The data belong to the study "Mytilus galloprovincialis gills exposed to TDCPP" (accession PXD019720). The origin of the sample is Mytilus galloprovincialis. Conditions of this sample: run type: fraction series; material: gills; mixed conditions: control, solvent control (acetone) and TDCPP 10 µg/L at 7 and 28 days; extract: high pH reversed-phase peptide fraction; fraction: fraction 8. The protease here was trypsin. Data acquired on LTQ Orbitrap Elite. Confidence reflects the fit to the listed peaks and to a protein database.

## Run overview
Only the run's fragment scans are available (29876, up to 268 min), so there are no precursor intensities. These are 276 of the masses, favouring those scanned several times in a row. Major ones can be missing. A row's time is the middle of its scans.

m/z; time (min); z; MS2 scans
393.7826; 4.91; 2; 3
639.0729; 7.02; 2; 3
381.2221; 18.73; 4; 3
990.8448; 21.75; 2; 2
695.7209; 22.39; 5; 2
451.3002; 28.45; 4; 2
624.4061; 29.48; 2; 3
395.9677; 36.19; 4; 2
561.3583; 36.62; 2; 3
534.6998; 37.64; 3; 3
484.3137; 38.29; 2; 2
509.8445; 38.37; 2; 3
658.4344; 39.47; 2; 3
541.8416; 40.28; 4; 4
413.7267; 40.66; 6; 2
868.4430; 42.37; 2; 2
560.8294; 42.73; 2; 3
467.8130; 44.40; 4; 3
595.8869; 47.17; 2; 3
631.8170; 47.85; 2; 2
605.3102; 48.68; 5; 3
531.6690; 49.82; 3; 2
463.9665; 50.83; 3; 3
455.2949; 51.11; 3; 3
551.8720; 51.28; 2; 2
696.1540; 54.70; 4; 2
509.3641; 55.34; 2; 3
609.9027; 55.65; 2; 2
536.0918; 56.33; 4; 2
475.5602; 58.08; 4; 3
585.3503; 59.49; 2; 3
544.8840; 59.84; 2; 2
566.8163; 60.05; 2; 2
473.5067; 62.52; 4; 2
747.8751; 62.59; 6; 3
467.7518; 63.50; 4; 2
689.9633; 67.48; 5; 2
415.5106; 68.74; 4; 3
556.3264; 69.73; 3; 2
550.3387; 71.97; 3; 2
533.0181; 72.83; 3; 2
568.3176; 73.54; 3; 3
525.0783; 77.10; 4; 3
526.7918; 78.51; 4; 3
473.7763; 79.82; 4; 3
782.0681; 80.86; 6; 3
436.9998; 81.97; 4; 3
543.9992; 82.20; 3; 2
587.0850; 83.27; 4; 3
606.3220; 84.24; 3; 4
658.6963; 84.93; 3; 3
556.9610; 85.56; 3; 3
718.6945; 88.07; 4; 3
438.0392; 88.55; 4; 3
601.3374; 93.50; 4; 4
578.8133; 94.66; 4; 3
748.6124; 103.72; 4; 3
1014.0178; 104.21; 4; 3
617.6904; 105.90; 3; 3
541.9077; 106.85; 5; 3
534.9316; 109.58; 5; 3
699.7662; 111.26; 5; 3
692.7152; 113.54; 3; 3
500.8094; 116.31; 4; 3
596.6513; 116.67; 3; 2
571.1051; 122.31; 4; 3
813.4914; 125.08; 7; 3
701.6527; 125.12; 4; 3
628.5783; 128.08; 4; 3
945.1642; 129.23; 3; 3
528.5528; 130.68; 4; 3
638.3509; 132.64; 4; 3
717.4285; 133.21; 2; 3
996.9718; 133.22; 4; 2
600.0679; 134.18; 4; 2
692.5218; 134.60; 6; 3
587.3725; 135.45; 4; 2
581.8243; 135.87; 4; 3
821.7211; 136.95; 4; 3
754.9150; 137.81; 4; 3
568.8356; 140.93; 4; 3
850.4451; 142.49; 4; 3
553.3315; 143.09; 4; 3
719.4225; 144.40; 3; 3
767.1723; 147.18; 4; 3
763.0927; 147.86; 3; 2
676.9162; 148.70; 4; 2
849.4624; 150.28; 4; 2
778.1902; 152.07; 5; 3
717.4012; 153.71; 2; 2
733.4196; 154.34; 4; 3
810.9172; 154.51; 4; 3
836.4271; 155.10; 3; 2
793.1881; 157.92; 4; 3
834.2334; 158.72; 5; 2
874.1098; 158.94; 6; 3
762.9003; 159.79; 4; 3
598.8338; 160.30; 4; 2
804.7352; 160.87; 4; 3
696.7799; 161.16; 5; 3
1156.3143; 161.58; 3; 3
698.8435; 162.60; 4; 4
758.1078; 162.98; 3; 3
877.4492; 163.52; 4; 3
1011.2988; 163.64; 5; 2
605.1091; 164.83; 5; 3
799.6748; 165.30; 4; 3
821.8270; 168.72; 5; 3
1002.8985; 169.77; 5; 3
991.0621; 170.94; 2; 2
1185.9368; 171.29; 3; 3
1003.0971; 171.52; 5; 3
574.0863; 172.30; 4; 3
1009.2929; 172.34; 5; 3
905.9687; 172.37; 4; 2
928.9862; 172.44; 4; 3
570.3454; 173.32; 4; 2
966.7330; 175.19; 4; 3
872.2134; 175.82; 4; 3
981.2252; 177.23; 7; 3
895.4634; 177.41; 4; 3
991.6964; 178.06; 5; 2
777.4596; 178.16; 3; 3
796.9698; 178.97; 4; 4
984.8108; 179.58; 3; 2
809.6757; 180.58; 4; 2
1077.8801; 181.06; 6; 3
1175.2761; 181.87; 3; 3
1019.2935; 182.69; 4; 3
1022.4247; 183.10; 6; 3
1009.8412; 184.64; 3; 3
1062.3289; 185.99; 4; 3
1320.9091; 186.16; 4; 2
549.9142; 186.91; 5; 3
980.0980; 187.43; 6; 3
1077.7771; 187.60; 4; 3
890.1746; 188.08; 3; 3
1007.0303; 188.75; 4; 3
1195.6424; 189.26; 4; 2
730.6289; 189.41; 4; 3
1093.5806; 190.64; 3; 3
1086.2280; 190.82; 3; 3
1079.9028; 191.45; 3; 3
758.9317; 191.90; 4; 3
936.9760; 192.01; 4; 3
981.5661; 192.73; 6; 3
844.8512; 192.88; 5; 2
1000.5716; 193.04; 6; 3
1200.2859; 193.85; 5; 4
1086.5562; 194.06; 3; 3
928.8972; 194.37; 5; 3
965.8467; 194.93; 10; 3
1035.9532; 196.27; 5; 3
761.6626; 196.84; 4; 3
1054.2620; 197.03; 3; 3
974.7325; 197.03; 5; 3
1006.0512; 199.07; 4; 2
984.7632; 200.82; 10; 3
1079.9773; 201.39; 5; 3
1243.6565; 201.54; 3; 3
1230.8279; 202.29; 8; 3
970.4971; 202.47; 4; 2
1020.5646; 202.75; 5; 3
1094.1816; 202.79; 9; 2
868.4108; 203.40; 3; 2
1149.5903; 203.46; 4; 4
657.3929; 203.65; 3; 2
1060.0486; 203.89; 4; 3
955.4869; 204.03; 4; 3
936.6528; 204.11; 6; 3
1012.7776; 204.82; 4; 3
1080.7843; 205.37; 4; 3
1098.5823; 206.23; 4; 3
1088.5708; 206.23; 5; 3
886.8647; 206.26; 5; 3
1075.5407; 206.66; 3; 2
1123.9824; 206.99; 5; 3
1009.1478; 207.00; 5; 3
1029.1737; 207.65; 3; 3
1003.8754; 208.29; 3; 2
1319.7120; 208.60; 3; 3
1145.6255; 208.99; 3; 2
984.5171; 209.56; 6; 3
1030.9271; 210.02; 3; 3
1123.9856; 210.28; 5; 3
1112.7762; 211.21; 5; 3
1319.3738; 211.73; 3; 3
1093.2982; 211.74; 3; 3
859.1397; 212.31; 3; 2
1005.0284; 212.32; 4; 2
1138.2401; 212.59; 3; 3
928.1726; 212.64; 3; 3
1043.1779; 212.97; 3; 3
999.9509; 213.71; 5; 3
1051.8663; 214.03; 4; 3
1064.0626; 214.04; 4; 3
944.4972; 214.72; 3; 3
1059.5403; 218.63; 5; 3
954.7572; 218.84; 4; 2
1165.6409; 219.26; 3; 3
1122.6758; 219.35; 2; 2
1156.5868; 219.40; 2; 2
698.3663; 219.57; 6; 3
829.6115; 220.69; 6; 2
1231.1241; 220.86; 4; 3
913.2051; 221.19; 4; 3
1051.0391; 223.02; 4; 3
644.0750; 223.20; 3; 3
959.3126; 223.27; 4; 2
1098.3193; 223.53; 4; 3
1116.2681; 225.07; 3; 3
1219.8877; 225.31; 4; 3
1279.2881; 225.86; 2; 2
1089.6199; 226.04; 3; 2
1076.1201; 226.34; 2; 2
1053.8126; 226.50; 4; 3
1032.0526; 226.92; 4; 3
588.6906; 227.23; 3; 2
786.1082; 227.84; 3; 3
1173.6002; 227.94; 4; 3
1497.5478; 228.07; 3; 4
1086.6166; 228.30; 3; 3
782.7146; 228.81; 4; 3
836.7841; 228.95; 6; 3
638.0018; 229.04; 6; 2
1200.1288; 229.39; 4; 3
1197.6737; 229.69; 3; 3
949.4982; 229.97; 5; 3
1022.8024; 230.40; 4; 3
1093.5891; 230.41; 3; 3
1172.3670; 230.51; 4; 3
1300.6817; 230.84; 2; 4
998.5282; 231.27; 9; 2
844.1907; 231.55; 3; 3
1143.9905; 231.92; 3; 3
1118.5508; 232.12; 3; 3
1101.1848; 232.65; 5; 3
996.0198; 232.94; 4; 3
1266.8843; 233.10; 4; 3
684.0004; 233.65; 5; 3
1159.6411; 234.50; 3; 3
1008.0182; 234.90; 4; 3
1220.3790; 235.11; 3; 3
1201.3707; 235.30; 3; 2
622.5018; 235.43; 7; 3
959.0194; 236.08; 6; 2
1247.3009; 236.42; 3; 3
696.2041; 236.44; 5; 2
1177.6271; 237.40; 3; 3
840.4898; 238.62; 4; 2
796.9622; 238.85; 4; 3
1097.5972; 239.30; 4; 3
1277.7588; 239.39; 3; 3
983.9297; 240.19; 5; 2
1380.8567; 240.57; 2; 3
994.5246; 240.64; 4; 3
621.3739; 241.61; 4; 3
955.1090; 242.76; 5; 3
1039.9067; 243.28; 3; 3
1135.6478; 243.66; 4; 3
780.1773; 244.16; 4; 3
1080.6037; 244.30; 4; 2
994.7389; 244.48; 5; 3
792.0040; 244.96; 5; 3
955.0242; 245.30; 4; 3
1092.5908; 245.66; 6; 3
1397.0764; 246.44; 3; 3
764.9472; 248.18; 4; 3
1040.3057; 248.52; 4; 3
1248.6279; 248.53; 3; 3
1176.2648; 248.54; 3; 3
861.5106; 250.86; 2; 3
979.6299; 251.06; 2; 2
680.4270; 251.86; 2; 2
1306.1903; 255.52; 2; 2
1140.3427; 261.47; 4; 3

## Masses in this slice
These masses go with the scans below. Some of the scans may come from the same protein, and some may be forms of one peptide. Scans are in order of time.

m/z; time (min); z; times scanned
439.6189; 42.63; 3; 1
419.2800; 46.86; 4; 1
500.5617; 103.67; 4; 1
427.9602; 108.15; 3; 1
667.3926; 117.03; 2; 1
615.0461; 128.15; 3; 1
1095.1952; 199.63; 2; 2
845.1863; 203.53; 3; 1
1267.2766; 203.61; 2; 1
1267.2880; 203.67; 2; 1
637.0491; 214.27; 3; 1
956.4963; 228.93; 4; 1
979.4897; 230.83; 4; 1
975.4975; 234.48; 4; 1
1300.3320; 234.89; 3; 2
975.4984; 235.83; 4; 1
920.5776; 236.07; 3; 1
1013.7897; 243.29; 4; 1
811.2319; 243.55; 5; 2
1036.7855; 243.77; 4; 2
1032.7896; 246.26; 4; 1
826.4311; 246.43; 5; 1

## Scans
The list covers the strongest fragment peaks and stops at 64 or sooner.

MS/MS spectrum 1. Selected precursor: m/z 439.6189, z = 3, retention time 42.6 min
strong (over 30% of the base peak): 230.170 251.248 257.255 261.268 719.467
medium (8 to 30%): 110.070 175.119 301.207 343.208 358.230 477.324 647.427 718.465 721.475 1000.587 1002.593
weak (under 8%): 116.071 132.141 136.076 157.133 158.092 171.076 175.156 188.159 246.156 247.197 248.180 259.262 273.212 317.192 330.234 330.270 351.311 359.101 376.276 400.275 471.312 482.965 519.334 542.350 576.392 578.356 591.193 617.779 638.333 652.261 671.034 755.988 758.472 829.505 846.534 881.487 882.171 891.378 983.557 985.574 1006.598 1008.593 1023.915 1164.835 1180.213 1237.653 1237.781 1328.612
Fragment ions: 175.119 y(1) +R, 246.156 y(2) +A, 317.192 y(3) +A, 846.534 y(6) +ATK[+229.1629], 358.230 b(1) +[+229.1629]-Q, 471.312 b(2) +L, 542.350 b(3) +A, 158.092 y(1)-17, 758.472 y(5)-17, 829.505 y(6)-17, 330.234 a(1), 230.170 cleaved tag
Top hit: [+229.1629]-QLATK[+229.1629]AAR (good, 90%)
From: Histone H2A (MGAL_10B000810, A0A8B6F4A1)

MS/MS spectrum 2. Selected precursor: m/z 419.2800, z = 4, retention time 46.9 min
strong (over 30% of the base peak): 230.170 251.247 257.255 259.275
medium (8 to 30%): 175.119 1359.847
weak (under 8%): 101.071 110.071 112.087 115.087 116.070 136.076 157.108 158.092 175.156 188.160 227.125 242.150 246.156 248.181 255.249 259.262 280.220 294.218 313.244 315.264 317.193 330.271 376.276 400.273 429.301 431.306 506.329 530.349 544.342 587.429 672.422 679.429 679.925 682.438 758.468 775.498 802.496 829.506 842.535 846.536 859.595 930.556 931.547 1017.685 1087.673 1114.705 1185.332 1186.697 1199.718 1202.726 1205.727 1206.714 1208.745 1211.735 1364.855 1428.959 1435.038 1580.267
Against scan 1, the neutral mass is about 357.26 Da heavier. Recurring here: that scan's y(1), y(2), y(3) and y(6).
Fragment ions: 175.119 y(1) +R, 246.156 y(2) +A, 317.193 y(3) +A, 775.498 y(5) +TK[+229.1629], 846.536 y(6) +A, 1087.673 y(8) +QL, 544.342 y(8)(2+), 587.429 b(1) +[+229.1629]-K[+229.1629], 294.218 b(1)(2+), 1428.959 b(7), 157.108 y(1)-18, 158.092 y(1)-17, 758.468 y(5)-17, 829.506 y(6)-17, 101.071 Q immonium, 112.087 R-17 immonium, 230.170 cleaved tag
Top hit: [+229.1629]-K[+229.1629]QLATK[+229.1629]AAR (good, 90%)
From: Histone H2A (MGAL_10B000810, A0A8B6F4A1)

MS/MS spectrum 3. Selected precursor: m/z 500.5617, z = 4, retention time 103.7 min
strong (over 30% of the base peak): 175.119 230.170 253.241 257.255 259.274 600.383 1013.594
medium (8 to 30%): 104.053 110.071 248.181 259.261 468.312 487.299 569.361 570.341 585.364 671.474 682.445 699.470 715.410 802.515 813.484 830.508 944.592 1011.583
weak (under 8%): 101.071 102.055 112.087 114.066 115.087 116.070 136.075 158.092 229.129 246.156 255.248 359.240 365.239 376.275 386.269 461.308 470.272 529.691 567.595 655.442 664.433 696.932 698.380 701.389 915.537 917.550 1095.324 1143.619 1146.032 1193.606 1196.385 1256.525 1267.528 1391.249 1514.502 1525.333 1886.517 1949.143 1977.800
Fragment ions: 175.119 y(1) +R, 246.156 y(2) +A, 359.240 y(3) +L, 487.299 y(4) +Q, 600.383 y(5) +I, 715.410 y(6) +D, 585.364 y(8)(2+) +PK[+229.1629], 386.269 b(1) +[+229.1629]-R, 699.470 b(4) +VTI, 830.508 b(5) +M, 158.092 y(1)-17, 229.129 y(2)-17, 470.272 y(4)-17, 698.380 y(6)-17, 468.312 b(2)-17, 569.361 b(3)-17, 682.445 b(4)-17, 813.484 b(5)-17, 671.474 a(4), 802.515 a(5), 570.341 internal PK[+229.1629]D, 701.389 internal MPK[+229.1629]D, 101.071 Q immonium, 104.053 M immonium, 112.087 R-17 immonium, 230.170 cleaved tag
Top hit: [+229.1629]-RVTIMPK[+229.1629]DIQLAR (firm, 99%)
From: Histone H2A (MGAL_10B000810, A0A8B6F4A1)

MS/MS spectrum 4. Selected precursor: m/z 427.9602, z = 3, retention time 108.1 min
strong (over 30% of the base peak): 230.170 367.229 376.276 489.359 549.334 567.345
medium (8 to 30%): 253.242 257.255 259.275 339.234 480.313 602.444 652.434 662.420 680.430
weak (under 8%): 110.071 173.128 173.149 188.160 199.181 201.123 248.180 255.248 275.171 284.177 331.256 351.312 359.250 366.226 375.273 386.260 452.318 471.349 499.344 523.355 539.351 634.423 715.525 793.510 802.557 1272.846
Fragment ions: 376.276 y(1) +K[+229.1629], 489.359 y(2) +L, 602.444 y(3) +I, 715.525 y(4) +L, 802.557 y(5) +S, 367.229 b(1) +[+229.1629]-H, 480.313 b(2) +I, 567.345 b(3) +S, 284.177 b(3)(2+), 680.430 b(4) +L, 793.510 b(5) +I, 359.250 y(1)-17, 471.349 y(2)-18, 549.334 b(3)-18, 275.171 b(3)-18(2+), 662.420 b(4)-18, 339.234 a(1), 452.318 a(2), 539.351 a(3), 652.434 a(4), 173.128 internal IS-28, 201.123 internal IS, 110.071 H immonium, 230.170 cleaved tag
Top hit: [+229.1629]-HISLILK[+229.1629] (fair, 80%); [+229.1629]-HLSILLK[+229.1629] (speculative, 15%)
From: Cytosolic prostaglandin-E synthase (MGAL_10B034793, A0A8B6CE94)

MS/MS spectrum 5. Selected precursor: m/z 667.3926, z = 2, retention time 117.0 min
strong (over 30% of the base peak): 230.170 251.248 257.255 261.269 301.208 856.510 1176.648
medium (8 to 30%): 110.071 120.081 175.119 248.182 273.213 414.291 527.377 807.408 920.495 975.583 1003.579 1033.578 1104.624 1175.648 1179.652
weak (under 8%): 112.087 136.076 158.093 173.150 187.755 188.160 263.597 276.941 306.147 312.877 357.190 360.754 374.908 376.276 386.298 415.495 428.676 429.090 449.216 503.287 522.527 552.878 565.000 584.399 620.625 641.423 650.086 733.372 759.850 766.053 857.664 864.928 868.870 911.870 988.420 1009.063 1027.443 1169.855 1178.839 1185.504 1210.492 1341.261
Fragment ions: 175.119 y(1) +R, 807.408 y(9), 920.495 y(10) +I, 1033.578 y(11) +L, 301.208 b(1) +[+229.1629]-A, 414.291 b(2) +L, 527.377 b(3) +I, 584.399 b(4) +G, 641.423 b(5) +G, 856.510 b(8) +GTG, 1003.579 b(9) +F, 158.093 y(1)-17, 733.372 y(8)-17, 273.213 a(1), 386.298 a(2), 975.583 a(9), 306.147 internal TGF, 112.087 R-17 immonium, 120.081 F immonium, 230.170 cleaved tag
Top hit: [+229.1629]-ALIGGGTGFVGR (firm, 99%)
From: Epimerase family protein SDR39U1 (MGAL_10B027931, A0A8B6BJ87)

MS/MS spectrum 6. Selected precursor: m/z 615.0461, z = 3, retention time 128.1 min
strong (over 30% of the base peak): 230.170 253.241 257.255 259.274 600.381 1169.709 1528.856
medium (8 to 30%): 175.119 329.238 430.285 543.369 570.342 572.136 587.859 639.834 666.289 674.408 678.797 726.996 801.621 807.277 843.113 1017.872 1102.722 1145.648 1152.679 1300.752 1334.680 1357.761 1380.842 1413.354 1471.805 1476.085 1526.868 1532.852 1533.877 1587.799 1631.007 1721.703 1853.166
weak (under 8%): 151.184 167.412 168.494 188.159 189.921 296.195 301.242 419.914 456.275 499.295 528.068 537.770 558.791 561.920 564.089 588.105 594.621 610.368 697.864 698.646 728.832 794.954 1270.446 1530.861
Against scan 3, the neutral mass is about 156.10 Da lighter. Shared peaks include that scan's y(1) and y(5). Moved by the same mass: scan 3's b(4) to 543.369 (b(3) here), b(5) to 674.408 (b(4) here).
Fragment ions: 175.119 y(1) +R, 600.381 y(5), 1169.709 y(8) +PK[+229.1629]D, 1300.752 y(9) +M, 329.238 b(1) +[+229.1629]-V, 430.285 b(2) +T, 543.369 b(3) +I, 674.408 b(4) +M, 1152.679 y(8)-17, 301.242 a(1), 230.170 cleaved tag
Top hit: [+229.1629]-VTIMPK[+229.1629]DIQLAR (firm, 99%)
From: Histone H2A (MGAL_10B000810, A0A8B6F4A1)

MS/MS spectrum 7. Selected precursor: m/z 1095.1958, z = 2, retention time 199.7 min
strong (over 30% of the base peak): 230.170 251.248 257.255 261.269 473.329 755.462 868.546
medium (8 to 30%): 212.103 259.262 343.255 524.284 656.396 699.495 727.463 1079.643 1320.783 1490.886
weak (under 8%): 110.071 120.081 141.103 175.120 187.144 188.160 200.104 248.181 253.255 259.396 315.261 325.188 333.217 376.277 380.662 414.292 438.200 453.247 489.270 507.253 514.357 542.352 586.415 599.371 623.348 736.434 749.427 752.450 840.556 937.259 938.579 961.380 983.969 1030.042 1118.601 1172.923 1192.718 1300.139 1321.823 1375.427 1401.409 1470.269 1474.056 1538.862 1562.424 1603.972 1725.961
Fragment ions: 376.277 y(1) +K[+229.1629], 473.329 y(2) +P, 586.415 y(3) +L, 699.495 y(4) +L, 343.255 b(1) +[+229.1629]-I, 414.292 b(2) +A, 542.352 b(3) +Q, 599.371 b(4) +G, 656.396 b(5) +G, 755.462 b(6) +V, 868.546 b(7) +L, 1079.643 b(9) +PN, 1192.718 b(10) +I, 1320.783 b(11) +Q, 1490.886 b(13) +AV, 1603.972 b(14) +L, 315.261 a(1), 514.357 a(3), 727.463 a(6), 840.556 a(7), 325.188 internal LPN, 453.247 internal PNIQ, 524.284 internal PNIQA, 623.348 internal PNIQAV, 230.170 cleaved tag
Top hit: [+229.1629]-IAQGGVLPNIQAVLLPK[+229.1629] (firm, 99%)
From: Histone H2A (MGAL_10B000810, A0A8B6F4A1)

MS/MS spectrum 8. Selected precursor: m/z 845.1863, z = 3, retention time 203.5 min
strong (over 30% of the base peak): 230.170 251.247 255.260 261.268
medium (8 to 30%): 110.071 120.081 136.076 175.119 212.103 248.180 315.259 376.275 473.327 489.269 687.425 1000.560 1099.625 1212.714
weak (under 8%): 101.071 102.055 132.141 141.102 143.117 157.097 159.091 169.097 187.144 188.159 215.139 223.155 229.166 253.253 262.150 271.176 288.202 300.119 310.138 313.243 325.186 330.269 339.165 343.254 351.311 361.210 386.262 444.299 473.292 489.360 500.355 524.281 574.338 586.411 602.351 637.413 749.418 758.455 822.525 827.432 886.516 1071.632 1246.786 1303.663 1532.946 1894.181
Compared with scan 7, this peptide measures about 344.16 Da heavier. Shared peaks include scan 7's y(1), y(2) and y(3). Moved by the same mass: scan 7's b(1) to 687.425 (b(5) here), b(2) to 758.455 (b(6) here), b(3) to 886.516 (b(7) here), b(5) to 1000.560 (b(9) here), b(6) to 1099.625 (b(10) here).
Fragment ions: 376.275 y(1) +K[+229.1629], 473.327 y(2) +P, 586.411 y(3) +L, 473.292 b(3) +[+229.1629]-SGV, 574.338 b(4) +T, 687.425 b(5) +I, 758.455 b(6) +A, 886.516 b(7) +Q, 1000.560 b(9) +GG, 1099.625 b(10) +V, 1212.714 b(11) +L, 1071.632 a(10), 101.071 Q immonium, 230.170 cleaved tag
Top hit: [+229.1629]-SGVTIAQGGVLPNIQAVLLPK[+229.1629] (firm, 99%)
From: Histone H2A (MGAL_10B000810, A0A8B6F4A1)

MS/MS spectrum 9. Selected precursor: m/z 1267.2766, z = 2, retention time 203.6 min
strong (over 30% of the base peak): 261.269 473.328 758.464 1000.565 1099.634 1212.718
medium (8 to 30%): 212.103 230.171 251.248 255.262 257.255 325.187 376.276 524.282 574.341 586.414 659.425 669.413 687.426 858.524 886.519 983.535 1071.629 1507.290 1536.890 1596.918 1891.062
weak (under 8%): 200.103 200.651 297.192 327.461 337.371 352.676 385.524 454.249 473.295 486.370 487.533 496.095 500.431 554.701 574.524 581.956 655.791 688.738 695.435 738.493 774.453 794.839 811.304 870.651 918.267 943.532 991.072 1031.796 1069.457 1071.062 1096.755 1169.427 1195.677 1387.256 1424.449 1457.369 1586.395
The same neutral mass as scan 8, at another charge and at about the same time. Shared peaks include that scan's b(6), b(7), b(9), b(10), b(11), y(1), y(2) and y(3).
Fragment ions: 376.276 y(1) +K[+229.1629], 473.328 y(2) +P, 586.414 y(3) +L, 473.295 b(3) +[+229.1629]-SGV, 574.341 b(4) +T, 687.426 b(5) +I, 758.464 b(6) +A, 886.519 b(7) +Q, 1000.565 b(9) +GG, 1099.634 b(10) +V, 1212.718 b(11) +L, 1536.890 b(14) +PNI, 669.413 b(5)-18, 983.535 b(9)-17, 659.425 a(5), 858.524 a(7), 200.103 internal AQ, 212.103 internal PN, 325.187 internal LPN, 524.282 internal PNIQA, 230.171 cleaved tag
Top hit: [+229.1629]-SGVTIAQGGVLPNIQAVLLPK[+229.1629] (firm, 99%)
From: Histone H2A (MGAL_10B000810, A0A8B6F4A1)

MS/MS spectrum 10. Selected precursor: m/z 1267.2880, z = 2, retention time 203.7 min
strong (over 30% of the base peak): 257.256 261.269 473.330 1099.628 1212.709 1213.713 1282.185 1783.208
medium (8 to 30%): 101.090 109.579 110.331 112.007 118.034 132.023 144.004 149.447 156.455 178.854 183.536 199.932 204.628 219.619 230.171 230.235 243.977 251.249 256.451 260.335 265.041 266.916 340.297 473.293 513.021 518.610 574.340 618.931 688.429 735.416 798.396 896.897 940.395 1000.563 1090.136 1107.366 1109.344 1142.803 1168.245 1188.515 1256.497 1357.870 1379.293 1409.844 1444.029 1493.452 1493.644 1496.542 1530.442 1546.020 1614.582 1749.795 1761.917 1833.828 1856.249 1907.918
The same precursor as scan 9 and at about the same time. The peaks in common include that scan's b(3), b(4), b(9), b(10), b(11) and y(2).
Fragment ions: 473.330 y(2) +PK[+229.1629], 473.293 b(3) +[+229.1629]-SGV, 574.340 b(4) +T, 1000.563 b(9), 1099.628 b(10) +V, 1212.709 b(11) +L, 230.171 cleaved tag
Top hit: [+229.1629]-SGVTIAQGGVLPNIQAVLLPK[+229.1629] (tentative, 55%); anything else (tentative, 45%)
From: Histone H2A (MGAL_10B000810, A0A8B6F4A1), if the peptide is right

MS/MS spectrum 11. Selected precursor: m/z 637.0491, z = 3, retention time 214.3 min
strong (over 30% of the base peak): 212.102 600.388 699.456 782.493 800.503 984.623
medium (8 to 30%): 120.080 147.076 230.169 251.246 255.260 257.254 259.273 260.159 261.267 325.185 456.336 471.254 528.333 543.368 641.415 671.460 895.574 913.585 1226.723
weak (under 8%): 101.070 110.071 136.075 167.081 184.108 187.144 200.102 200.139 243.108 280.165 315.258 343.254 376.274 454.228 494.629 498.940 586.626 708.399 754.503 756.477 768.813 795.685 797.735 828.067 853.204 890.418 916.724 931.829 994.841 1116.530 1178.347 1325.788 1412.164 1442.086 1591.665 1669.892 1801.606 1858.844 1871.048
Fragment ions: 147.076 y(1) +Q, 260.159 y(2) +I, 471.254 y(4) +PN, 343.254 b(1) +[+229.1629]-L, 456.336 b(2) +L, 543.368 b(3) +S, 600.388 b(4) +G, 699.456 b(5) +V, 800.503 b(6) +T, 913.585 b(7) +I, 984.623 b(8) +A, 1226.723 b(11) +QGG, 1325.788 b(12) +V, 454.228 y(4)-17, 782.493 b(6)-18, 895.574 b(7)-18, 315.258 a(1), 671.460 a(5), 184.108 internal PN-28, 200.102 internal AQ, 212.102 internal PN, 243.108 internal QGG, 325.185 internal LPN, 101.070 Q immonium, 230.169 cleaved tag
Top hit: [+229.1629]-LLSGVTIAQGGVLPNIQ (firm, 99%)
From: Histone H2A (MGAL_10B000810, A0A8B6F4A1)

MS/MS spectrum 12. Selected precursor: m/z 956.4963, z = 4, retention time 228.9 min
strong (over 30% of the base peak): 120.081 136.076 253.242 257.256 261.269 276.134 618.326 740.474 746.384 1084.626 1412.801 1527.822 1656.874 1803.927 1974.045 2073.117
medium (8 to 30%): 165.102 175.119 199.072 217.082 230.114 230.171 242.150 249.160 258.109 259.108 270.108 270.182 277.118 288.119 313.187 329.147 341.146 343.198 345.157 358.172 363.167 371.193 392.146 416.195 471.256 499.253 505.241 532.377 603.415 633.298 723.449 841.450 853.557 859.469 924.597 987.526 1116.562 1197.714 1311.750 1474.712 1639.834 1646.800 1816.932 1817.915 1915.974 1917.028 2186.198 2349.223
Fragment ions: 175.119 y(1) +R, 532.377 y(2) +K[+229.1629], 603.415 y(3) +A, 740.474 y(4) +H, 853.557 y(5) +I, 924.597 y(6) +A, 1084.626 y(7) +C[+57.0215], 1197.714 y(8) +L, 1311.750 y(9) +N, 1412.801 y(10) +T, 1527.822 y(11) +D, 1656.874 y(12) +E, 1803.927 y(13) +F, 1917.028 y(14) +L, 1974.045 y(15) +G, 2073.117 y(16) +V, 2186.198 y(17) +L, 276.134 b(2) +FQ, 363.167 b(3) +S, 505.241 b(5) +AA, 618.326 b(6) +I, 746.384 b(8) +GA, 859.469 b(9) +L, 987.526 b(10) +Q, 1116.562 b(11) +E, 1474.712 b(15), 723.449 y(4)-17, 1639.834 y(12)-17, 259.108 b(2)-17, 345.157 b(3)-18, 416.195 b(4)-18, 841.450 b(9)-18, 199.072 internal SE-18, 217.082 internal SE, 230.114 internal SAA, 242.150 internal LQ, 258.109 internal QE, 270.108 internal EAS-18, 270.182 internal LVG, 277.118 internal FE, 288.119 internal EAS, 313.187 internal ALQ, 329.147 internal QEA, 343.198 internal SAAI, 358.172 internal QSAA, 371.193 internal LQE, 392.146 internal FED, 120.081 F immonium, 136.076 Y immonium, 230.171 cleaved tag
Top hit: FQSAAIGALQEASEAYLVGLFEDTNLC[+57.0215]AIHAK[+229.1629]R (firm, 99%)
From: a variant or close relative of Histone H2A (MGAL_10B000810, A0A8B6F4A1)

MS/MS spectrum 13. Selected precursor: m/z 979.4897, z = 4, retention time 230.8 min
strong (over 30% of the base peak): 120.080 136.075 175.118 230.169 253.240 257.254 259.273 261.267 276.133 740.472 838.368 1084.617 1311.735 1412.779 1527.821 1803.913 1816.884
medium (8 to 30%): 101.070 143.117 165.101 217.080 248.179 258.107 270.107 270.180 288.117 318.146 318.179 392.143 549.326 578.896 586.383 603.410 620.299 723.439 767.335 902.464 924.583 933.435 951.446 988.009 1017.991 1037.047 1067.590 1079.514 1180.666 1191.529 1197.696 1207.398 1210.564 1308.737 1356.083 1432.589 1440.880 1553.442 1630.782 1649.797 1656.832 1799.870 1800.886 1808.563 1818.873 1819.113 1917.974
Fragment ions: 175.118 y(1) +R, 603.410 y(3) +AK[+229.1629], 740.472 y(4) +H, 924.583 y(6) +AI, 1084.617 y(7) +C[+57.0215], 1197.696 y(8) +L, 1311.735 y(9) +N, 1412.779 y(10) +T, 1527.821 y(11) +D, 1656.832 y(12) +E, 1803.913 y(13) +F, 902.464 y(13)(2+), 1037.047 y(16)(2+) +VGL, 276.133 b(2) +FQ, 620.299 b(6), 767.335 b(7) +M[+15.9949], 838.368 b(8) +A, 951.446 b(9) +L, 1079.514 b(10) +Q, 586.383 y(3)-17, 723.439 y(4)-17, 1067.590 y(7)-17, 1180.666 y(8)-17, 933.435 b(9)-18, 1191.529 b(11)-17, 217.080 internal SE, 258.107 internal QE, 270.107 internal EAS-18, 270.180 internal LVG, 288.117 internal EAS, 318.146 internal AVM[+15.9949], 318.179 internal GLF, 392.143 internal FED, 101.070 Q immonium, 120.080 F immonium, 136.075 Y immonium, 230.169 cleaved tag
Top hit: FQSSAVM[+15.9949]ALQEASEAYLVGLFEDTNLC[+57.0215]AIHAK[+229.1629]R (good, 90%)
From: Histone H2A (MGAL_10B000810, A0A8B6F4A1)

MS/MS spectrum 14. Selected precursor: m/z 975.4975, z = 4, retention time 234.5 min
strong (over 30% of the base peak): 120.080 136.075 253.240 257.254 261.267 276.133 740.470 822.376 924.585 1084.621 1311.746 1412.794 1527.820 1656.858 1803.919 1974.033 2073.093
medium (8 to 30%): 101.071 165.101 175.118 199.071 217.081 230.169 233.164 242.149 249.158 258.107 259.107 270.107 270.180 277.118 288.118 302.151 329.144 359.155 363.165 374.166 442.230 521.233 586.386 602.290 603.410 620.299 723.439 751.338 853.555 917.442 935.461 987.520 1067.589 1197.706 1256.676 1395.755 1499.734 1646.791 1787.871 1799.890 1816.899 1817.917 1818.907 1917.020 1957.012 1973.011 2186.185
Against scan 13, this peptide measures about 15.97 Da lighter. Recurring here: that scan's y(6), y(7), y(8), y(9), y(10), y(11), y(12) and y(13). Shifted by that mass: that scan's b(9) to 935.461.
Fragment ions: 175.118 y(1) +R, 603.410 y(3) +AK[+229.1629], 740.470 y(4) +H, 853.555 y(5) +I, 924.585 y(6) +A, 1084.621 y(7) +C[+57.0215], 1197.706 y(8) +L, 1311.746 y(9) +N, 1412.794 y(10) +T, 1527.820 y(11) +D, 1656.858 y(12) +E, 1803.919 y(13) +F, 1917.020 y(14) +L, 1974.033 y(15) +G, 987.520 y(15)(2+), 2073.093 y(16) +V, 2186.185 y(17) +L, 276.133 b(2) +FQ, 363.165 b(3) +S, 521.233 b(5) +SA, 620.299 b(6) +V, 751.338 b(7) +M, 822.376 b(8) +A, 935.461 b(9) +L, 586.386 y(3)-17, 723.439 y(4)-17, 1067.589 y(7)-17, 1395.755 y(10)-17, 1957.012 y(15)-17, 259.107 b(2)-17, 602.290 b(6)-18, 917.442 b(9)-18, 199.071 internal SE-18, 217.081 internal SE, 242.149 internal LQ, 258.107 internal QE, 270.107 internal EAS-18, 270.180 internal LVG, 277.118 internal FE, 288.118 internal EAS, 302.151 internal AVM, 329.144 internal QEA, 359.155 internal ASEA, 374.166 internal QSSA, 442.230 internal ALQE, 101.071 Q immonium, 120.080 F immonium, 136.075 Y immonium, 230.169 cleaved tag
Top hit: FQSSAVMALQEASEAYLVGLFEDTNLC[+57.0215]AIHAK[+229.1629]R (firm, 99%)
From: Histone H2A (MGAL_10B000810, A0A8B6F4A1)

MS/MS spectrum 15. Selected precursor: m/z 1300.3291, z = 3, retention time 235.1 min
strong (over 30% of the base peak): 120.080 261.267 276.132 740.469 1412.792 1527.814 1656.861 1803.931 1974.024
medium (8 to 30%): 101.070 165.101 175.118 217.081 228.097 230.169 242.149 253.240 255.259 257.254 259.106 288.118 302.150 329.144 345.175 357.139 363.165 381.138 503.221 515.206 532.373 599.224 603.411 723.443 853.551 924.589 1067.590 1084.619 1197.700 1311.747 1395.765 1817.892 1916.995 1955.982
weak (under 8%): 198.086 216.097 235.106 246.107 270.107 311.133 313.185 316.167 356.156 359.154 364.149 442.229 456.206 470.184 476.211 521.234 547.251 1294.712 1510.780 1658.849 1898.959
The same neutral mass as scan 14, at another charge. The peaks in common include scan 14's y(8), y(9), y(10), y(11), y(12), y(13), y(14) and y(15).
Fragment ions: 175.118 y(1) +R, 532.373 y(2) +K[+229.1629], 603.411 y(3) +A, 740.469 y(4) +H, 853.551 y(5) +I, 924.589 y(6) +A, 1084.619 y(7) +C[+57.0215], 1197.700 y(8) +L, 1311.747 y(9) +N, 1412.792 y(10) +T, 1527.814 y(11) +D, 1656.861 y(12) +E, 1803.931 y(13) +F, 1916.995 y(14) +L, 1974.024 y(15) +G, 276.132 b(2) +FQ, 363.165 b(3) +S, 521.234 b(5) +SA, 723.443 y(4)-17, 1067.590 y(7)-17, 1294.712 y(9)-17, 1395.765 y(10)-17, 1510.780 y(11)-17, 259.106 b(2)-17, 503.221 b(5)-18, 198.086 internal QS-18, 216.097 internal QS, 217.081 internal SE, 228.097 internal SSA-18, 235.106 internal AY, 242.149 internal LQ, 246.107 internal SSA, 270.107 internal EAS-18, 288.118 internal EAS, 302.150 internal AVM, 311.133 internal QEA-18, 313.185 internal ALQ, 316.167 internal MAL, 329.144 internal QEA, 345.175 internal SSAV, 359.154 internal ASEA, 364.149 internal EAY, 442.229 internal ALQE, 101.070 Q immonium, 120.080 F immonium, 230.169 cleaved tag
Top hit: FQSSAVMALQEASEAYLVGLFEDTNLC[+57.0215]AIHAK[+229.1629]R (firm, 99%)
From: Histone H2A (MGAL_10B000810, A0A8B6F4A1)

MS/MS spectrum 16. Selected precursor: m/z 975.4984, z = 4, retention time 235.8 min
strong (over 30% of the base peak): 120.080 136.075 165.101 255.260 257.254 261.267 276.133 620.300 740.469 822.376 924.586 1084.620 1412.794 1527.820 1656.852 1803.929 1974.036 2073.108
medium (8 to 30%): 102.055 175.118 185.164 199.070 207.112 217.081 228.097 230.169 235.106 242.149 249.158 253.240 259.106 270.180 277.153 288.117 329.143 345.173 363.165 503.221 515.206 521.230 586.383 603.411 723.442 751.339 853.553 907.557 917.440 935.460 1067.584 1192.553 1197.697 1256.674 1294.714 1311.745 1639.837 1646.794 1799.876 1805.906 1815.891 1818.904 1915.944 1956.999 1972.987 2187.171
Same neutral mass as scan 15, in a different charge state. Recurring here: scan 15's y(7), y(8), y(9), y(10), y(11), y(12), y(13) and y(15).
Fragment ions: 175.118 y(1) +R, 603.411 y(3) +AK[+229.1629], 740.469 y(4) +H, 853.553 y(5) +I, 924.586 y(6) +A, 1084.620 y(7) +C[+57.0215], 1197.697 y(8) +L, 1311.745 y(9) +N, 1412.794 y(10) +T, 1527.820 y(11) +D, 1656.852 y(12) +E, 1803.929 y(13) +F, 1974.036 y(15) +GL, 2073.108 y(16) +V, 276.133 b(2) +FQ, 363.165 b(3) +S, 521.230 b(5) +SA, 620.300 b(6) +V, 751.339 b(7) +M, 822.376 b(8) +A, 935.460 b(9) +L, 1192.553 b(11) +QE, 586.383 y(3)-17, 723.442 y(4)-17, 907.557 y(6)-17, 1067.584 y(7)-17, 1294.714 y(9)-17, 1639.837 y(12)-17, 1956.999 y(15)-17, 259.106 b(2)-17, 503.221 b(5)-18, 199.070 internal SE-18, 207.112 internal AY-28, 217.081 internal SE, 235.106 internal AY, 242.149 internal LQ, 249.158 internal YL-28, 270.180 internal LVG, 277.153 internal YL, 288.117 internal EAS, 329.143 internal QEA, 345.173 internal SSAV, 102.055 E immonium, 120.080 F immonium, 136.075 Y immonium, 230.169 cleaved tag
Top hit: FQSSAVMALQEASEAYLVGLFEDTNLC[+57.0215]AIHAK[+229.1629]R (firm, 99%)
From: Histone H2A (MGAL_10B000810, A0A8B6F4A1)

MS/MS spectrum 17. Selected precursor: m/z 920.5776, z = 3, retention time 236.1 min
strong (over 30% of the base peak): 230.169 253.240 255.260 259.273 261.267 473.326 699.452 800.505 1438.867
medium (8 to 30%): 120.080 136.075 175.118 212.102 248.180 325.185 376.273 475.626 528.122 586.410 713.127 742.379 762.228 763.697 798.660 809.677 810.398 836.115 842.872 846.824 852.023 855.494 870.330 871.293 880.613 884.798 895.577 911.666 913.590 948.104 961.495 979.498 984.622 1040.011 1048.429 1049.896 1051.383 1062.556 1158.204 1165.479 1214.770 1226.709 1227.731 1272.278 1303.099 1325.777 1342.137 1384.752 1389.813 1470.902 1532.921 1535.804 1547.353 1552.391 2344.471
Against scan 9, the neutral mass is about 226.17 Da heavier. Recurring here: scan 9's y(1), y(2) and y(3). Shifted by that mass: that scan's b(3) to 699.452 (b(5) here), b(4) to 800.505 (b(6) here), b(5) to 913.590 (b(7) here), b(6) to 984.622 (b(8) here), b(10) to 1325.777 (b(12) here).
Fragment ions: 376.273 y(1) +K[+229.1629], 473.326 y(2) +P, 586.410 y(3) +L, 699.452 b(5), 800.505 b(6) +T, 913.590 b(7) +I, 984.622 b(8) +A, 1226.709 b(11) +QGG, 1325.777 b(12) +V, 1438.867 b(13) +L, 895.577 b(7)-18, 325.185 internal LPN, 230.169 cleaved tag
Top hit: [+229.1629]-LLSGVTIAQGGVLPNIQAVLLPK[+229.1629] (good, 90%)
From: Histone H2A (MGAL_10B000810, A0A8B6F4A1)

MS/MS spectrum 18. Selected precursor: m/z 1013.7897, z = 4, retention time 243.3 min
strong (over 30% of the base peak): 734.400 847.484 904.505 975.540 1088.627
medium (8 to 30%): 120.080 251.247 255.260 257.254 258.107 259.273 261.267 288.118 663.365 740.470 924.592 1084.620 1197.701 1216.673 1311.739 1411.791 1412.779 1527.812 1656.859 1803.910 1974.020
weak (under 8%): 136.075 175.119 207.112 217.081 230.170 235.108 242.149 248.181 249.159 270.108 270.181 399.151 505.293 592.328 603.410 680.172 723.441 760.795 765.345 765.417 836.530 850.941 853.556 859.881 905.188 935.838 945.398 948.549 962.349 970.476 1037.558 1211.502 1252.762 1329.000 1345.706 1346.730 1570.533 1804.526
Relative to scan 12, the neutral mass is about 229.17 Da heavier. The peaks in common include scan 12's y(7), y(8), y(9), y(10), y(11), y(12), y(13) and y(15). Shifted by that mass: scan 12's b(3) to 592.328, b(5) to 734.400, b(6) to 847.484, b(8) to 975.540, b(9) to 1088.627.
Fragment ions: 175.119 y(1) +R, 603.410 y(3) +AK[+229.1629], 740.470 y(4) +H, 853.556 y(5) +I, 924.592 y(6) +A, 1084.620 y(7) +C[+57.0215], 1197.701 y(8) +L, 1311.739 y(9) +N, 1412.779 y(10) +T, 1527.812 y(11) +D, 1656.859 y(12) +E, 1803.910 y(13) +F, 1974.020 y(15) +GL, 505.293 b(2) +[+229.1629]-FQ, 592.328 b(3) +S, 663.365 b(4) +A, 734.400 b(5) +A, 847.484 b(6) +I, 904.505 b(7) +G, 975.540 b(8) +A, 1088.627 b(9) +L, 1216.673 b(10) +Q, 1345.706 b(11) +E, 723.441 y(4)-17, 836.530 y(5)-17, 207.112 internal AY-28, 217.081 internal SE, 235.108 internal AY, 242.149 internal LQ, 258.107 internal QE, 270.108 internal EAS-18, 270.181 internal LVG, 288.118 internal EAS, 120.080 F immonium, 136.075 Y immonium, 230.170 cleaved tag
Top hit: [+229.1629]-FQSAAIGALQEASEAYLVGLFEDTNLC[+57.0215]AIHAK[+229.1629]R (firm, 99%)
From: a variant or close relative of Histone H2A (MGAL_10B000810, A0A8B6F4A1)

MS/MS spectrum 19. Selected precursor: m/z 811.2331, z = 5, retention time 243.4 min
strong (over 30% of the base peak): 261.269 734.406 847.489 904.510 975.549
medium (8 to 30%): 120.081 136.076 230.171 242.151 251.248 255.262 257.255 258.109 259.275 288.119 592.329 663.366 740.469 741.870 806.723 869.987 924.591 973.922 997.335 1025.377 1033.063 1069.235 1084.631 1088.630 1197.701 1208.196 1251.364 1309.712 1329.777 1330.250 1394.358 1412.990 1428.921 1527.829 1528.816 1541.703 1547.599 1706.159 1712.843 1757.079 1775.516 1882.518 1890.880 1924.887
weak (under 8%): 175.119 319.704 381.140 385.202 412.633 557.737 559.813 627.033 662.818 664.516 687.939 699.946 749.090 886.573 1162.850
Same neutral mass as scan 18, in a different charge state and at about the same time. Recurring here: scan 18's b(8), b(9), y(1), y(4), y(6), y(7), y(8) and y(11).
Fragment ions: 175.119 y(1) +R, 740.469 y(4) +HAK[+229.1629], 924.591 y(6) +AI, 1084.631 y(7) +C[+57.0215], 1197.701 y(8) +L, 1527.829 y(11) +DTN, 1069.235 y(27)(3+), 592.329 b(3) +[+229.1629]-FQS, 663.366 b(4) +A, 734.406 b(5) +A, 847.489 b(6) +I, 904.510 b(7) +G, 975.549 b(8) +A, 1088.630 b(9) +L, 242.151 internal LQ, 258.109 internal QE, 288.119 internal EAS, 120.081 F immonium, 136.076 Y immonium, 230.171 cleaved tag
Top hit: [+229.1629]-FQSAAIGALQEASEAYLVGLFEDTNLC[+57.0215]AIHAK[+229.1629]R (good, 90%)
From: a variant or close relative of Histone H2A (MGAL_10B000810, A0A8B6F4A1)

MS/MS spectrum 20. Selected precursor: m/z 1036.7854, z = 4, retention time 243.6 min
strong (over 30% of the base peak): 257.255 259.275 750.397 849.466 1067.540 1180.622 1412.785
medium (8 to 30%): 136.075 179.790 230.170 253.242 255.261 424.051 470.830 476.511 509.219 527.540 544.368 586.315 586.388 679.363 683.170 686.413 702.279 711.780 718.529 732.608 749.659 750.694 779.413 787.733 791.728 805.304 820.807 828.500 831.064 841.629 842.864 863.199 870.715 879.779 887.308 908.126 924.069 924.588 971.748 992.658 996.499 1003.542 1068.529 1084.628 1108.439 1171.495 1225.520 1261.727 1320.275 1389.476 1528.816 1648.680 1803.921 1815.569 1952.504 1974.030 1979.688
Against scan 13, this peptide measures about 229.18 Da heavier. Shared peaks include that scan's y(6), y(7), y(10) and y(13). Shifted by that mass: that scan's b(6) to 849.466, b(7) to 996.499, b(8) to 1067.540, b(9) to 1180.622.
Fragment ions: 924.588 y(6), 1084.628 y(7) +C[+57.0215], 1412.785 y(10) +TNL, 1803.921 y(13) +FED, 1974.030 y(15) +GL, 679.363 b(4), 750.397 b(5) +A, 849.466 b(6) +V, 996.499 b(7) +M[+15.9949], 1067.540 b(8) +A, 1180.622 b(9) +L, 586.388 y(3)-17, 1003.542 b(8)-64, 136.075 Y immonium, 230.170 cleaved tag
Top hit: [+229.1629]-FQSSAVM[+15.9949]ALQEASEAYLVGLFEDTNLC[+57.0215]AIHAK[+229.1629]R (good, 90%)
From: Histone H2A (MGAL_10B000810, A0A8B6F4A1)

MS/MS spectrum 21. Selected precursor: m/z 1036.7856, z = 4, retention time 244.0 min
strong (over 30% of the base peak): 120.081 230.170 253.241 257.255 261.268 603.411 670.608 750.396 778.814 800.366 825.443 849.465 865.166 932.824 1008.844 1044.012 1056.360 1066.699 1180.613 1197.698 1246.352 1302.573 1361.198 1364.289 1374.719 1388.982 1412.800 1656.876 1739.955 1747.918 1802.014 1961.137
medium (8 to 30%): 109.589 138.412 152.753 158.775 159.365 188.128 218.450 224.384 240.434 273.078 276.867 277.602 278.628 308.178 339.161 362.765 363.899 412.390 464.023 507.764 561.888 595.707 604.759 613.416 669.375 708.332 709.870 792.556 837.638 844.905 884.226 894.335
Same precursor as scan 20 and at about the same time. Shared peaks include scan 20's b(5), b(6), b(9) and y(10).
Fragment ions: 603.411 y(3) +AK[+229.1629]R, 1197.698 y(8), 1412.800 y(10) +TN, 1656.876 y(12) +ED, 750.396 b(5), 849.465 b(6) +V, 1180.613 b(9) +M[+15.9949]AL, 120.081 F immonium, 230.170 cleaved tag
Top hit: [+229.1629]-FQSSAVM[+15.9949]ALQEASEAYLVGLFEDTNLC[+57.0215]AIHAK[+229.1629]R (tentative, 60%); anything else (tentative, 40%)
From: Histone H2A (MGAL_10B000810, A0A8B6F4A1), if the peptide is right

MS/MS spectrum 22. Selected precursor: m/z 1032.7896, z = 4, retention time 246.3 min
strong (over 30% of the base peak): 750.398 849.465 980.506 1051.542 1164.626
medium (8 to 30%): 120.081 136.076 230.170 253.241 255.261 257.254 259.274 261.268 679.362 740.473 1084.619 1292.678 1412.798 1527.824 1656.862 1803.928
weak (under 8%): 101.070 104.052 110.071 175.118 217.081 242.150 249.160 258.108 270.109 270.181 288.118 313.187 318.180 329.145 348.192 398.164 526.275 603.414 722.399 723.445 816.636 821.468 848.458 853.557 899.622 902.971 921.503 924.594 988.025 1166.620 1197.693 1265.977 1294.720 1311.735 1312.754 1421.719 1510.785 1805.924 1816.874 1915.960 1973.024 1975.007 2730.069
Relative to scan 15, the neutral mass is about 229.16 Da heavier. Shared peaks include scan 15's y(6), y(7), y(8), y(9), y(10), y(11), y(12) and y(13). Shifted by that mass: scan 15's b(5) to 750.398.
Fragment ions: 175.118 y(1) +R, 603.414 y(3) +AK[+229.1629], 740.473 y(4) +H, 853.557 y(5) +I, 924.594 y(6) +A, 1084.619 y(7) +C[+57.0215], 1197.693 y(8) +L, 1311.735 y(9) +N, 1412.798 y(10) +T, 1527.824 y(11) +D, 1656.862 y(12) +E, 1803.928 y(13) +F, 679.362 b(4), 750.398 b(5) +A, 849.465 b(6) +V, 980.506 b(7) +M, 1051.542 b(8) +A, 1164.626 b(9) +L, 1292.678 b(10) +Q, 1421.719 b(11) +E, 723.445 y(4)-17, 1294.720 y(9)-17, 1510.785 y(11)-17, 1166.620 y(18)-17(2+), 722.399 a(5), 821.468 a(6), 217.081 internal SE, 242.150 internal LQ, 258.108 internal QE, 270.109 internal EAS-18, 270.181 internal LVG, 288.118 internal EAS, 313.187 internal ALQ, 318.180 internal GLF, 329.145 internal QEA, 348.192 internal AYL, 101.070 Q immonium, 104.052 M immonium, 110.071 H immonium, 120.081 F immonium, 136.076 Y immonium, 230.170 cleaved tag
Top hit: [+229.1629]-FQSSAVMALQEASEAYLVGLFEDTNLC[+57.0215]AIHAK[+229.1629]R (firm, 99%)
From: Histone H2A (MGAL_10B000810, A0A8B6F4A1)

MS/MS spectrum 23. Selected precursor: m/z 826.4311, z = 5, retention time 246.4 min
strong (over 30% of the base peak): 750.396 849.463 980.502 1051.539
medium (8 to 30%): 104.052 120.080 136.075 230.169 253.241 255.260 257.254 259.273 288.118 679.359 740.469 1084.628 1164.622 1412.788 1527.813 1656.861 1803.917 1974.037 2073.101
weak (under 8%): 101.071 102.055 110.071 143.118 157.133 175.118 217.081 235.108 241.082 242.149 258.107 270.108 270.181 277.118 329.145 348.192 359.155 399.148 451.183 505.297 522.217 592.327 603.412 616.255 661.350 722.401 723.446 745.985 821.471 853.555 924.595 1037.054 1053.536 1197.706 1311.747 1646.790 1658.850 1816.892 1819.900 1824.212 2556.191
The same neutral mass as scan 22, in a different charge state and at about the same time. Recurring here: that scan's y(6), y(7), y(8), y(9), y(10), y(11), y(12) and y(13).
Fragment ions: 175.118 y(1) +R, 603.412 y(3) +AK[+229.1629], 740.469 y(4) +H, 853.555 y(5) +I, 924.595 y(6) +A, 1084.628 y(7) +C[+57.0215], 1197.706 y(8) +L, 1311.747 y(9) +N, 1412.788 y(10) +T, 1527.813 y(11) +D, 1656.861 y(12) +E, 1803.917 y(13) +F, 1974.037 y(15) +GL, 2073.101 y(16) +V, 1037.054 y(16)(2+), 505.297 b(2) +[+229.1629]-FQ, 592.327 b(3) +S, 679.359 b(4) +S, 750.396 b(5) +A, 849.463 b(6) +V, 980.502 b(7) +M, 1051.539 b(8) +A, 1164.622 b(9) +L, 723.446 y(4)-17, 661.350 b(4)-18, 722.401 a(5), 821.471 a(6), 217.081 internal SE, 235.108 internal AY, 242.149 internal LQ, 258.107 internal QE, 270.108 internal EAS-18, 270.181 internal LVG, 277.118 internal FE, 288.118 internal EAS, 329.145 internal QEA, 348.192 internal AYL, 359.155 internal ASEA, 451.183 internal SEAY, 101.071 Q immonium, 102.055 E immonium, 104.052 M immonium, 110.071 H immonium, 120.080 F immonium, 136.075 Y immonium, 230.169 cleaved tag
Top hit: [+229.1629]-FQSSAVMALQEASEAYLVGLFEDTNLC[+57.0215]AIHAK[+229.1629]R (firm, 99%)
From: Histone H2A (MGAL_10B000810, A0A8B6F4A1)

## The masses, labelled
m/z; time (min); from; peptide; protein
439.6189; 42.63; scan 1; [+229.1629]-QLATK[+229.1629]AAR; Histone H2A (A0A8B6F4A1)
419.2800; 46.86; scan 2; [+229.1629]-K[+229.1629]QLATK[+229.1629]AAR; Histone H2A (A0A8B6F4A1)
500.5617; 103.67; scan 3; [+229.1629]-RVTIMPK[+229.1629]DIQLAR; Histone H2A (A0A8B6F4A1)
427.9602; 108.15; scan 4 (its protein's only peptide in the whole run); [+229.1629]-HISLILK[+229.1629] (I or L uncertain); Cytosolic prostaglandin-E synthase (A0A8B6CE94) (rests on one peptide)
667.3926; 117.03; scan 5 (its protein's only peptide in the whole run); [+229.1629]-ALIGGGTGFVGR; Epimerase family protein SDR39U1 (A0A8B6BJ87) (rests on one peptide)
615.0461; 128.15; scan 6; [+229.1629]-VTIMPK[+229.1629]DIQLAR; Histone H2A (A0A8B6F4A1)
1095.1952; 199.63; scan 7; [+229.1629]-IAQGGVLPNIQAVLLPK[+229.1629]; Histone H2A (A0A8B6F4A1)
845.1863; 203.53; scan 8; [+229.1629]-SGVTIAQGGVLPNIQAVLLPK[+229.1629]; Histone H2A (A0A8B6F4A1)
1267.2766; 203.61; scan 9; [+229.1629]-SGVTIAQGGVLPNIQAVLLPK[+229.1629]; Histone H2A (A0A8B6F4A1)
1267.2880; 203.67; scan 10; [+229.1629]-SGVTIAQGGVLPNIQAVLLPK[+229.1629] (uncertain); Histone H2A (A0A8B6F4A1), if the peptide is right
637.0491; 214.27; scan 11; [+229.1629]-LLSGVTIAQGGVLPNIQ; Histone H2A (A0A8B6F4A1)
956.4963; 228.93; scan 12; FQSAAIGALQEASEAYLVGLFEDTNLC[+57.0215]AIHAK[+229.1629]R; a variant or close relative of Histone H2A (A0A8B6F4A1)
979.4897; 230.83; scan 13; FQSSAVM[+15.9949]ALQEASEAYLVGLFEDTNLC[+57.0215]AIHAK[+229.1629]R; Histone H2A (A0A8B6F4A1)
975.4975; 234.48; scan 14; FQSSAVMALQEASEAYLVGLFEDTNLC[+57.0215]AIHAK[+229.1629]R; Histone H2A (A0A8B6F4A1)
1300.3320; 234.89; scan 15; FQSSAVMALQEASEAYLVGLFEDTNLC[+57.0215]AIHAK[+229.1629]R; Histone H2A (A0A8B6F4A1)
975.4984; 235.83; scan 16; FQSSAVMALQEASEAYLVGLFEDTNLC[+57.0215]AIHAK[+229.1629]R; Histone H2A (A0A8B6F4A1)
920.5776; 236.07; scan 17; [+229.1629]-LLSGVTIAQGGVLPNIQAVLLPK[+229.1629]; Histone H2A (A0A8B6F4A1)
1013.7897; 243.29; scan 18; [+229.1629]-FQSAAIGALQEASEAYLVGLFEDTNLC[+57.0215]AIHAK[+229.1629]R; a variant or close relative of Histone H2A (A0A8B6F4A1)
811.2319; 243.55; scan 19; [+229.1629]-FQSAAIGALQEASEAYLVGLFEDTNLC[+57.0215]AIHAK[+229.1629]R; a variant or close relative of Histone H2A (A0A8B6F4A1)
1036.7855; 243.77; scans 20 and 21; [+229.1629]-FQSSAVM[+15.9949]ALQEASEAYLVGLFEDTNLC[+57.0215]AIHAK[+229.1629]R; Histone H2A (A0A8B6F4A1)
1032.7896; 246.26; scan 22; [+229.1629]-FQSSAVMALQEASEAYLVGLFEDTNLC[+57.0215]AIHAK[+229.1629]R; Histone H2A (A0A8B6F4A1)
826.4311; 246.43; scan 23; [+229.1629]-FQSSAVMALQEASEAYLVGLFEDTNLC[+57.0215]AIHAK[+229.1629]R; Histone H2A (A0A8B6F4A1)

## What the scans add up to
- Scans 1, 2, 3, 6, 7, 8, 9, 11, 12, 13, 14, 15, 16, 17, 18, 19, 20, 22 and 23: 10 peptides of Histone H2A (MGAL_10B000810, A0A8B6F4A1) or of its close relatives. Scans 10 and 21 may belong here too.